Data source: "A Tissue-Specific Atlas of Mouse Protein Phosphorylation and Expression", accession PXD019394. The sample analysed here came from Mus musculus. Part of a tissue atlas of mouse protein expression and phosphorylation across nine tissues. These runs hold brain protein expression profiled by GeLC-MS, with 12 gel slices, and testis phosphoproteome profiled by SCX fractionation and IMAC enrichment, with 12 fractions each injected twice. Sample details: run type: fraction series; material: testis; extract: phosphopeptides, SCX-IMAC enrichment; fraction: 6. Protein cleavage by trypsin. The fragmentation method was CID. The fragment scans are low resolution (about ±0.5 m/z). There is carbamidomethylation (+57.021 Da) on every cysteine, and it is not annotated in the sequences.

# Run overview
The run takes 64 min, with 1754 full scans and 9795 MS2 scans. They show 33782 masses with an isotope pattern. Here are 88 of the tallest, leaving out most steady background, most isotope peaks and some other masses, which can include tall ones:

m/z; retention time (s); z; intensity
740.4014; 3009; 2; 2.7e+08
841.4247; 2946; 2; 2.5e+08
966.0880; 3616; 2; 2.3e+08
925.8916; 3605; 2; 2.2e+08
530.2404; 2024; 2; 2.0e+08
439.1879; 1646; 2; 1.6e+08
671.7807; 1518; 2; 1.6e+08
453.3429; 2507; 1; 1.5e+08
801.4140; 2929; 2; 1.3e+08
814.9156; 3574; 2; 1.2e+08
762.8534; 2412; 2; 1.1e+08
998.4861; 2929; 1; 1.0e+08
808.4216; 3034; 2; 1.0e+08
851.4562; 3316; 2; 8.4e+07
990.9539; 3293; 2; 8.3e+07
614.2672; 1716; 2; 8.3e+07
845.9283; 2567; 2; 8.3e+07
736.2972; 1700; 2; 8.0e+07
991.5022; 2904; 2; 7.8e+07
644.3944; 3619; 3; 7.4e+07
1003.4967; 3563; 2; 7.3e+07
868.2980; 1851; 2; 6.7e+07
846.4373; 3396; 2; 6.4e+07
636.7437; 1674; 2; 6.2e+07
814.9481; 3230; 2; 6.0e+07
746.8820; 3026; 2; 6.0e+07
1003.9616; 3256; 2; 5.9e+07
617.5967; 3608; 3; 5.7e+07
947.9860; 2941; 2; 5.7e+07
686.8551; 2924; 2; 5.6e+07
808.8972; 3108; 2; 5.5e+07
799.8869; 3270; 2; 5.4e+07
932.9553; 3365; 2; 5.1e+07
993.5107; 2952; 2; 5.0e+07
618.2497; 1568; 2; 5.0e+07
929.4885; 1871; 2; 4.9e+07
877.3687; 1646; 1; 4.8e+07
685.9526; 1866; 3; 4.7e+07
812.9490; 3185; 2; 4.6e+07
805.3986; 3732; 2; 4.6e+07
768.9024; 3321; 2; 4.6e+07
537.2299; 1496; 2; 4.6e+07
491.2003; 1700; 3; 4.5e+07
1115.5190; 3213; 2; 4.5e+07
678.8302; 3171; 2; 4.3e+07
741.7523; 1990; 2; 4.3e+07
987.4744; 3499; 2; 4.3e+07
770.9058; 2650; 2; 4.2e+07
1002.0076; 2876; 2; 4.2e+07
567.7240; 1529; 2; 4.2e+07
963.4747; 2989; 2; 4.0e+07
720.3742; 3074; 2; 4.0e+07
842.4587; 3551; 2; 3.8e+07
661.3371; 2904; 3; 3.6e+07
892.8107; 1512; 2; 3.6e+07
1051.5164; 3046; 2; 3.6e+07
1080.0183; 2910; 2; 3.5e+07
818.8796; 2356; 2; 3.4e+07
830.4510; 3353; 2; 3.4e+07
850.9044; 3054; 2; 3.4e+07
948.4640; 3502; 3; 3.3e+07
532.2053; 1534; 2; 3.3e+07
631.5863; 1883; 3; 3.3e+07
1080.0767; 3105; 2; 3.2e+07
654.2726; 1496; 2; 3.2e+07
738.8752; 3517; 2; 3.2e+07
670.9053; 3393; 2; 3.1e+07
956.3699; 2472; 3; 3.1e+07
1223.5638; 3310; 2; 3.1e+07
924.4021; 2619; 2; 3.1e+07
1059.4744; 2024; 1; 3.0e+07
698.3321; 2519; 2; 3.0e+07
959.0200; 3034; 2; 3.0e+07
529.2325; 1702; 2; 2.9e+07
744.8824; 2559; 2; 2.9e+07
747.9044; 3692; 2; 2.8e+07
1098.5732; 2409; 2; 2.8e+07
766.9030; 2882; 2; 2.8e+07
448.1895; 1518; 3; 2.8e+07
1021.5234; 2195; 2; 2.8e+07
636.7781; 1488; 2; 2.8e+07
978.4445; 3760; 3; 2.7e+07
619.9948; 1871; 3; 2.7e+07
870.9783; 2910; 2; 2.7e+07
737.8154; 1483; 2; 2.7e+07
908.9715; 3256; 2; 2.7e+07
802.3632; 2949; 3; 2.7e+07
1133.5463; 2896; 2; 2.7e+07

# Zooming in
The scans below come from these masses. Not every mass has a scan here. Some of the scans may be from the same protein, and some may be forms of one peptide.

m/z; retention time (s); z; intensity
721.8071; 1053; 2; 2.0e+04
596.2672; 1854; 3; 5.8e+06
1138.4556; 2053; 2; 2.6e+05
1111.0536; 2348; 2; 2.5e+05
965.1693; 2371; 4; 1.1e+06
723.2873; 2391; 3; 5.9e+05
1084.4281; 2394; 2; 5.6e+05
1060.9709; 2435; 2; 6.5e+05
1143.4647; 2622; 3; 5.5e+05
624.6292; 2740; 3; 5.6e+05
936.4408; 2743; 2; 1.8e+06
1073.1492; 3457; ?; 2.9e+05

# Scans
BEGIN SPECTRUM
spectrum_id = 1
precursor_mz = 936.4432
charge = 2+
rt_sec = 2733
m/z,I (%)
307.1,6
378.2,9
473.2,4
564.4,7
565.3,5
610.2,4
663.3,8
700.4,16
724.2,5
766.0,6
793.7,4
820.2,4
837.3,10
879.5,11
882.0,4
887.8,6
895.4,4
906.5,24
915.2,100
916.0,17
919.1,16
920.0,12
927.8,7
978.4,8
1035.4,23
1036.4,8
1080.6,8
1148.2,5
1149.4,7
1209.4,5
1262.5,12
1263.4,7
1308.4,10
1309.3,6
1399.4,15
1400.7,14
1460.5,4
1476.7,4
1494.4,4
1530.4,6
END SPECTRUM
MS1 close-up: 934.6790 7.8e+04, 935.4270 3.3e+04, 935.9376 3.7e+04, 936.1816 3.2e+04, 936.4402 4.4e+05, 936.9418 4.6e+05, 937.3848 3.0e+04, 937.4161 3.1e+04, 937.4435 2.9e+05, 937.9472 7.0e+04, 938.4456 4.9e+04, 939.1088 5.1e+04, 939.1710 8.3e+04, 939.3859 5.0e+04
Interpretation: (+43.01)-ANLMHNLGGEEVSVACK - fairly confident
Source protein: Alpha-2-HS-glycoprotein (Ahsg, P29699)
Annotated peaks:
307.1	y2
378.2	y3
473.2	b4
564.4	y5
610.2	b5
663.3	y6
700.4	y13(2+)
724.2	b6
766.0	y14(2+)
820.2	b7-17
837.3	b7
879.5	y16(2+)
978.4	y9
1035.4	y10
1036.4	y10+i
1080.6	b10
1209.4	b11
1262.5	y12
1263.4	y12+i
1308.4	b12
1309.3	b12+i
1399.4	y13
1476.7	b14-18
1494.4	b14

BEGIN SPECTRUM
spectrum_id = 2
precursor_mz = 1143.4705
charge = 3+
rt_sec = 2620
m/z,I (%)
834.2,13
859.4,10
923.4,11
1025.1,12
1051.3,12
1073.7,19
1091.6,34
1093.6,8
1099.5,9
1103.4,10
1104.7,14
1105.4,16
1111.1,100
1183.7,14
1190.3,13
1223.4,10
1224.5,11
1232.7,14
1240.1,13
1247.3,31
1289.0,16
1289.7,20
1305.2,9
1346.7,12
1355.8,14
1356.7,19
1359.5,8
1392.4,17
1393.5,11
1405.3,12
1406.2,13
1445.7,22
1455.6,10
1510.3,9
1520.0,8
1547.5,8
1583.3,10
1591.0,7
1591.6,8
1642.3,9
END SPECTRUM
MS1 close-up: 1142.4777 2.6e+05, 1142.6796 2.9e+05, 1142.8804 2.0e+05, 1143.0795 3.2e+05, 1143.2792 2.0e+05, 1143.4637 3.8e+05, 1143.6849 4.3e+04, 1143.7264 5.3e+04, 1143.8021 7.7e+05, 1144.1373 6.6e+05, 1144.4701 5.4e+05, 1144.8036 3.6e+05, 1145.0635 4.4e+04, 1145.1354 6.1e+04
Interpretation: SCSGEVTMLCSAGAGDKPEEDPVS(+79.97)SEESTGFK - doubtful; or SCSGEVTMLCSAGAGDKPEEDPVSS(+79.97)EESTGFK - doubtful; or SCSGEVTMLCSAGAGDKPEEDPVSSEES(+79.97)TGFK - doubtful; or SCSGEVTMLCSAGAGDKPEEDPVSSEEST(+79.97)GFK - doubtful
Same sequence; the site is what is uncertain.
Source protein: PWWP domain-containing DNA repair factor 3A (Pwwp3a, Q6DID5)
Annotated peaks (first sequence):
834.2	b8-18
859.4	y15(2+)
923.4	y16(2+)
1051.3	y9
1073.7	y20(2+)
1091.6	b21(2+)
1111.1	parent-98(3+)
1183.7	y23-98(2+)
1232.7	y23(2+)
1240.1	y24-98(2+)
1247.3	y11
1289.0	y24(2+)
1405.3	y26(2+)
1445.7	b27(2+) or y27-18(2+)
1510.3	y28-18(2+)
1547.5	y29(2+)
1591.6	y30(2+)

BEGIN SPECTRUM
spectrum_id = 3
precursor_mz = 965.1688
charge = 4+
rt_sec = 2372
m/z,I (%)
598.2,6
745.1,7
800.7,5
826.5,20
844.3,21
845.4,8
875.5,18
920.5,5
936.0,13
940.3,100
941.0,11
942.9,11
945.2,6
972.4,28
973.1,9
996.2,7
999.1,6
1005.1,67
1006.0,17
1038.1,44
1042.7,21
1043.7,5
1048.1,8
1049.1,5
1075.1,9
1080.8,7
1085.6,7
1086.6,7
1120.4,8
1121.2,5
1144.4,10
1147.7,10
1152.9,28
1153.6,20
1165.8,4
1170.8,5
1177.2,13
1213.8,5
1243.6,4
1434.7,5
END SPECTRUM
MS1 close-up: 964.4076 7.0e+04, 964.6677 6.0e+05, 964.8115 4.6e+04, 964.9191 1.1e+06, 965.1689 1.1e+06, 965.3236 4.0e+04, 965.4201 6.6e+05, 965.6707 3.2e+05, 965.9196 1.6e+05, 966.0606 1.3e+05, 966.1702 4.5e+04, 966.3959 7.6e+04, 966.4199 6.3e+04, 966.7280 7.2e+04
Interpretation: AGAEASEEVPQTSLSSARPGT(+79.97)PSDHQPQEAT(+79.97)QFER picked at isotope +2 - doubtful; or AGAEASEEVPQTSLSSARPGT(+79.97)PS(+79.97)DHQPQEATQFER picked at isotope +2 - doubtful; or AGAEASEEVPQTSLSSARPGTPS(+79.97)DHQPQEAT(+79.97)QFER picked at isotope +2 - doubtful; or AGAEASEEVPQTSLS(+79.97)SARPGTPSDHQPQEAT(+79.97)QFER picked at isotope +2 - doubtful
Same sequence; the site is what is uncertain.
Source protein: GRB10-interacting GYF protein 2 (Gigyf2, Q6Y7W8), if the peptide is right
Annotated peaks (first sequence):
598.2	b7-18
745.1	b8
826.5	y14-98(2+) or b9-18
844.3	b9
845.4	b9+i
875.5	y14(2+)
940.3	parent-98(4+)
972.4	y25(3+) or y26-98(3+)
1005.1	b21-98(2+) or y26(3+)
1038.1	y27(3+)
1042.7	y17(2+)
1147.7	y19-18(2+)
1243.6	y21(2+)

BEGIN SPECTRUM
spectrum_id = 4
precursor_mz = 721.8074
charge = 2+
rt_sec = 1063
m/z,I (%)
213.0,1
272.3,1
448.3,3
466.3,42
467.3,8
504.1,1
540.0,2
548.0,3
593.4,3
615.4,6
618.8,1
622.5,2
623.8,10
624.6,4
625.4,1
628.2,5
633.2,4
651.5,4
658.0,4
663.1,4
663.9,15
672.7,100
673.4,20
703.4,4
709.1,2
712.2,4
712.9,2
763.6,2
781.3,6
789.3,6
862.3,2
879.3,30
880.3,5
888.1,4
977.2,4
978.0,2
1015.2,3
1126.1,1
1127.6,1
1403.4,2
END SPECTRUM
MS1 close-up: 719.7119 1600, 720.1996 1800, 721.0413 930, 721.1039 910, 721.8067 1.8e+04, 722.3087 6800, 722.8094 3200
Interpretation: AVQEKS(+79.97)SS(+79.97)PPPR - fairly confident; or AVQEKSS(+79.97)S(+79.97)PPPR - doubtful
Same sequence; the site is what is uncertain.
Source protein: Thyroid hormone receptor-associated protein 3 (Thrap3, Q569Z6)
Annotated peaks (first sequence):
448.3	y4-18
466.3	y4
467.3	y4+i
622.5	y6-98
633.2	y5
672.7	parent-98(2+)
712.2	b7-98
789.3	y7-98
879.3	b8-98
880.3	b8-98+i
977.2	b8
978.0	b8+i
1015.2	y8

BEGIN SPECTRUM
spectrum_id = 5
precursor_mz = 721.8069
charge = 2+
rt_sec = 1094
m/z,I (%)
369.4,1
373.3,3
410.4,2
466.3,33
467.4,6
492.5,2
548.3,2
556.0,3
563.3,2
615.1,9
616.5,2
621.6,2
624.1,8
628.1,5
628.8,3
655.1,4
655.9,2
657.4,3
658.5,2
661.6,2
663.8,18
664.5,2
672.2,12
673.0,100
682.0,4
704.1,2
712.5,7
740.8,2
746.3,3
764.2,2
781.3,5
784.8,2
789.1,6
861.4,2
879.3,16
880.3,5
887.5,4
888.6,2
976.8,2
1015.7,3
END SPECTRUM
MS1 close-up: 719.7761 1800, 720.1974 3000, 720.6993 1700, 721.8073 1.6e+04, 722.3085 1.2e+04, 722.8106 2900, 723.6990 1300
Interpretation: AVQEKS(+79.97)SS(+79.97)PPPR - tentative; or AVQEKSS(+79.97)S(+79.97)PPPR - doubtful
Same sequence; the site is what is uncertain.
Source protein: Thyroid hormone receptor-associated protein 3 (Thrap3, Q569Z6)
Annotated peaks (first sequence):
410.4	b4-18
466.3	y4
467.4	y4+i
616.5	y5-17
673.0	parent-98(2+)
712.5	b7-98
879.3	b8-98
880.3	b8-98+i
887.5	y7
888.6	y7+i

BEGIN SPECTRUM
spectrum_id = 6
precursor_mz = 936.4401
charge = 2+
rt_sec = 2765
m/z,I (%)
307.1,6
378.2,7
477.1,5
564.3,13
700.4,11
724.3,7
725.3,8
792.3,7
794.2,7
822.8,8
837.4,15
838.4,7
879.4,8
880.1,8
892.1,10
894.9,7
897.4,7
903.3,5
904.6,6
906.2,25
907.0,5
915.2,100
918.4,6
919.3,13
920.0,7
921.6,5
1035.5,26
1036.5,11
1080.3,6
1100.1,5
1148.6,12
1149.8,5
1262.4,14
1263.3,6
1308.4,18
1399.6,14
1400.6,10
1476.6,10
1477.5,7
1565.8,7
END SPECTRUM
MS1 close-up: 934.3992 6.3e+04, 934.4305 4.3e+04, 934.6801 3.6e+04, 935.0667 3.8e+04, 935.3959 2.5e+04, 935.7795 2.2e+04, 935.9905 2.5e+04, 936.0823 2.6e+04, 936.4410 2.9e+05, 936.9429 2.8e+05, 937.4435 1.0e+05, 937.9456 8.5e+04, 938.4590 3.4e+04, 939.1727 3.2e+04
The same precursor as scan 1. Recurring here: that scan's y2, y3, y5, y10, y12, y13, y13(2+) and y16(2+).
Interpretation: (+43.01)-ANLMHNLGGEEVSVACK - fairly confident
Source protein: Alpha-2-HS-glycoprotein (Ahsg, P29699)
Annotated peaks:
307.1	y2
378.2	y3
564.3	y5
700.4	y13(2+)
724.3	b6
792.3	y7
837.4	b7
838.4	b7+i
879.4	y16(2+)
1035.5	y10
1036.5	y10+i
1148.6	y11
1149.8	y11+i
1262.4	y12
1263.3	y12+i
1308.4	b12
1399.6	y13
1400.6	y13+i
1476.6	b14-18
1477.5	b14-18+i
1565.8	b15

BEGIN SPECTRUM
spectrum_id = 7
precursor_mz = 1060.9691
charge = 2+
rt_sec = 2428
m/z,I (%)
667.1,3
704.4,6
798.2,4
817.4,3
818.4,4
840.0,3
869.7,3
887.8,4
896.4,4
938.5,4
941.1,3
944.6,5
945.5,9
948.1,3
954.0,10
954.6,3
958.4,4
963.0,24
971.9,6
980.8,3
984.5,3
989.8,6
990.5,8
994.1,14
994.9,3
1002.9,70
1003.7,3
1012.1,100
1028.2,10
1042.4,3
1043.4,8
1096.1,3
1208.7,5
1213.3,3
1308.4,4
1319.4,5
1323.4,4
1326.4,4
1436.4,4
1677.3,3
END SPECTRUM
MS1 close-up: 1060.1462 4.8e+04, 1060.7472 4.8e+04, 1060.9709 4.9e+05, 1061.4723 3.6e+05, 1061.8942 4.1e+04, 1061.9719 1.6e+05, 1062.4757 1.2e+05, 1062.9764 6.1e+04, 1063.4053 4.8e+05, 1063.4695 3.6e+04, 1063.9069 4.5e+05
Interpretation: ACPDLQLS(+79.97)ATS(+79.97)ISSGPTKK - leaning; or ACPDLQLSAT(+79.97)S(+79.97)ISSGPTKK - doubtful; or ACPDLQLS(+79.97)AT(+79.97)SISSGPTKK - doubtful; or ACPDLQLS(+79.97)ATSISS(+79.97)GPTKK - doubtful
Same sequence; the site is what is uncertain.
Source protein: Pericentriolar material 1 protein (Pcm1, Q9R0L6)
Annotated peaks (first sequence):
667.1	b6-18
704.4	y7
798.2	b7
817.4	y8
896.4	y17-98(2+)
945.5	y17(2+)
948.1	b8-17
984.5	y9
1012.1	parent-98(2+)
1319.4	b12-98
1323.4	y12
1436.4	y13

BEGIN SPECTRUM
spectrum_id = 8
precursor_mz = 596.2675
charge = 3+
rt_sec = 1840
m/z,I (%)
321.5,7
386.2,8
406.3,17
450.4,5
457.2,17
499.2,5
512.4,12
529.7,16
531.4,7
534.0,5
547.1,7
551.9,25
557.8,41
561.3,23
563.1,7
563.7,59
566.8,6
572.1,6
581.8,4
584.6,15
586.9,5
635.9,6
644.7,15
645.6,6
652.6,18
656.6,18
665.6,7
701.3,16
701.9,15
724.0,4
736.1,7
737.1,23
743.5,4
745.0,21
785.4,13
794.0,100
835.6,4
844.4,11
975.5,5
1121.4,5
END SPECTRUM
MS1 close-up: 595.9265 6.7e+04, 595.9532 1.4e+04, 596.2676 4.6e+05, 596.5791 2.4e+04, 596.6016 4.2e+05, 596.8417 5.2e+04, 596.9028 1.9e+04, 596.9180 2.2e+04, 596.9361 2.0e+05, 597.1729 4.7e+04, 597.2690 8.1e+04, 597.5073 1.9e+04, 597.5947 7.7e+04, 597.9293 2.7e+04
Interpretation: VTNAIS(+79.97)PESS(+79.97)PGVGRR - leaning; or VTNAIS(+79.97)PES(+79.97)SPGVGRR - doubtful
Same sequence; the site is what is uncertain.
Source protein: Pericentriolar material 1 protein (Pcm1, Q9R0L6)
Annotated peaks (first sequence):
321.5	y6(2+)
386.2	b4
499.2	b5
512.4	y10-98(2+)
529.7	y14(3+)
561.3	y10(2+)
563.7	parent-98(3+)
635.9	y11-18(2+)
644.7	y11(2+)
652.6	y12-98(2+)
665.6	b7-98
701.3	y12(2+)
737.1	y13(2+)
745.0	y14-98(2+)
794.0	y14(2+)
844.4	y15(2+)
1121.4	y10

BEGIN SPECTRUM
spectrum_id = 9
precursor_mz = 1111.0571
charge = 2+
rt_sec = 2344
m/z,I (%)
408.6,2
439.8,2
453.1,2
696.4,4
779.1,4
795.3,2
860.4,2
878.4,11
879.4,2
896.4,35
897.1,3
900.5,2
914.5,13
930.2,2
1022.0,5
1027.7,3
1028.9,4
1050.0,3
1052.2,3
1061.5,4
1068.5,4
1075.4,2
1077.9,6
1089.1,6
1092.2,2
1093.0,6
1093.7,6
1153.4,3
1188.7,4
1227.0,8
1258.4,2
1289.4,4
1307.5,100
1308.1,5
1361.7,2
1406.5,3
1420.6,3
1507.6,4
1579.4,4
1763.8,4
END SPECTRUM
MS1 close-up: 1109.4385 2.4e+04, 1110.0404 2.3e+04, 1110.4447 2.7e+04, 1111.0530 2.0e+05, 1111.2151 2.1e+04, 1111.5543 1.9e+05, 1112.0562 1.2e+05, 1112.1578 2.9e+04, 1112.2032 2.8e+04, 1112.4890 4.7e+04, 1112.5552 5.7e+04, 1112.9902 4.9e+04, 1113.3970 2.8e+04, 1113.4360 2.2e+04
Interpretation: EGSALGQATVPGPPEEEQPVTK - tentative
Source protein: Transmembrane protease serine 12 (Tmprss12, Q3V0Q7), if the peptide is right
Annotated peaks:
896.4	b10-18
914.5	b10
1068.5	b12
1153.4	y10
1289.4	y12-18
1307.5	y12
1406.5	y13
1507.6	y14
1763.8	y17

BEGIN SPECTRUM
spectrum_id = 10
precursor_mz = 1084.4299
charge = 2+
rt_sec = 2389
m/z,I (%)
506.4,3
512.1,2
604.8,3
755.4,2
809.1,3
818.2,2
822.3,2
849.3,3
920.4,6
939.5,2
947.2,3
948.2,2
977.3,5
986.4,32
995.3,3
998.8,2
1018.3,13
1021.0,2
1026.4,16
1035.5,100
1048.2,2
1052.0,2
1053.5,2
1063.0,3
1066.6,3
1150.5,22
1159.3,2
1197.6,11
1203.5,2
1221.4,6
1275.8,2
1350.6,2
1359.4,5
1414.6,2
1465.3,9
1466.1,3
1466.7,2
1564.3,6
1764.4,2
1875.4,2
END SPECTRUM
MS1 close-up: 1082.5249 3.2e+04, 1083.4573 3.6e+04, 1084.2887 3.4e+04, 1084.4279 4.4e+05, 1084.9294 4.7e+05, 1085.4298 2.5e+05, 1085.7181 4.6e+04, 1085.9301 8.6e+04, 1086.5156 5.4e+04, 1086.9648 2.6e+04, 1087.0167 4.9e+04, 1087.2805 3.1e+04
Interpretation: RS(+79.97)S(+79.97)LVDEAPEDEEFEQK - confident
Source protein: Pericentriolar material 1 protein (Pcm1, Q9R0L6)
Annotated peaks:
506.4	b4-98
818.2	b6
849.3	b7-98
920.4	b8-98
947.2	b7
948.2	b7+i
1018.3	b8
1035.5	parent-98(2+)
1150.5	y9
1203.5	y10-18
1221.4	y10
1350.6	y11
1359.4	b11
1465.3	y12
1466.1	y12+i

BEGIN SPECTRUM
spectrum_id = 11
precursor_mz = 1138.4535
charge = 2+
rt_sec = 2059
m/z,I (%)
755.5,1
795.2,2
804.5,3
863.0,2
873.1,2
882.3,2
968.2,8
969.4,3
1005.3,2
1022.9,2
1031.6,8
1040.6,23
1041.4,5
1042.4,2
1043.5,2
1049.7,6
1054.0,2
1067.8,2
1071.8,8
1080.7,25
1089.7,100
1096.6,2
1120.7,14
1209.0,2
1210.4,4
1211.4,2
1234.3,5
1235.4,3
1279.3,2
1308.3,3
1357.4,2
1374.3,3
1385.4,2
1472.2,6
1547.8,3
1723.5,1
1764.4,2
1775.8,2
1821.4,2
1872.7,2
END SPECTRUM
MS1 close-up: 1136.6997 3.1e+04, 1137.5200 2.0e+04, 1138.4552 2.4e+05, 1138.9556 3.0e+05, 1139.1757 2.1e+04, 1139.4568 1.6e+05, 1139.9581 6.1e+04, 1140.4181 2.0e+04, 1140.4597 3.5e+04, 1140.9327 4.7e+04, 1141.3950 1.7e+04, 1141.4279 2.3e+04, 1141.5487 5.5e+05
Interpretation: VKNIGYES(+79.97)AS(+79.97)VSSTCEPCK - doubtful; or VKNIGYES(+79.97)ASVSS(+79.97)TCEPCK - doubtful; or VKNIGYESAS(+79.97)VSS(+79.97)TCEPCK - doubtful; or VKNIGYES(+79.97)ASVS(+79.97)STCEPCK - doubtful
Same sequence; the site is what is uncertain.
Source protein: Pericentriolar material 1 protein (Pcm1, Q9R0L6), if the peptide is right
Annotated peaks (first sequence):
804.5	b7
968.2	y8
1089.7	parent-98(2+)
1210.4	b11-98
1211.4	b11-98+i
1234.3	y10
1235.4	y10+i
1308.3	b11
1374.3	y12-98
1472.2	y12
1723.5	y15-98

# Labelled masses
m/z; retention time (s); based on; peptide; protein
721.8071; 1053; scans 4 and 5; AVQEKS(+79.97)SS(+79.97)PPPR (site uncertain); Thrap3
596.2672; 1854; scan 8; VTNAIS(+79.97)PESS(+79.97)PGVGRR (site uncertain); Pcm1
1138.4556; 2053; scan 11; VKNIGYES(+79.97)AS(+79.97)VSSTCEPCK (only a guess); Pcm1, if the peptide is right
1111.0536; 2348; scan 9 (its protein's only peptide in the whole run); EGSALGQATVPGPPEEEQPVTK (uncertain); Tmprss12, if the peptide is right (rests on one peptide)
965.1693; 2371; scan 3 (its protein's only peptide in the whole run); AGAEASEEVPQTSLSSARPGT(+79.97)PSDHQPQEAT(+79.97)QFER picked at isotope +2 (only a guess); Gigyf2, if the peptide is right (rests on one peptide)
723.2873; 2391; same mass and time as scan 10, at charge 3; RS(+79.97)S(+79.97)LVDEAPEDEEFEQK; Pcm1
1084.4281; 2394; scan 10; RS(+79.97)S(+79.97)LVDEAPEDEEFEQK; Pcm1
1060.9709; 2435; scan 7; ACPDLQLS(+79.97)ATS(+79.97)ISSGPTKK (site uncertain); Pcm1
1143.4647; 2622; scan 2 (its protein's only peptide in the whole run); SCSGEVTMLCSAGAGDKPEEDPVS(+79.97)SEESTGFK (site uncertain); Pwwp3a (rests on one peptide)
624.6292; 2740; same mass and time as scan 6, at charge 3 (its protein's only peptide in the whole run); (+43.01)-ANLMHNLGGEEVSVACK; Ahsg (rests on one peptide)
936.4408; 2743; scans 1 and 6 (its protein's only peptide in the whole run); (+43.01)-ANLMHNLGGEEVSVACK; Ahsg (rests on one peptide)
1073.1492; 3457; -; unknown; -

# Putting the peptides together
- Scans 7, 8 and 10: 3 peptides of Pericentriolar material 1 protein (Pcm1, Q9R0L6). These scans cover residues 60-75, 643-659 and 767-785 of its 2025 residues. Scan 11 may belong here too.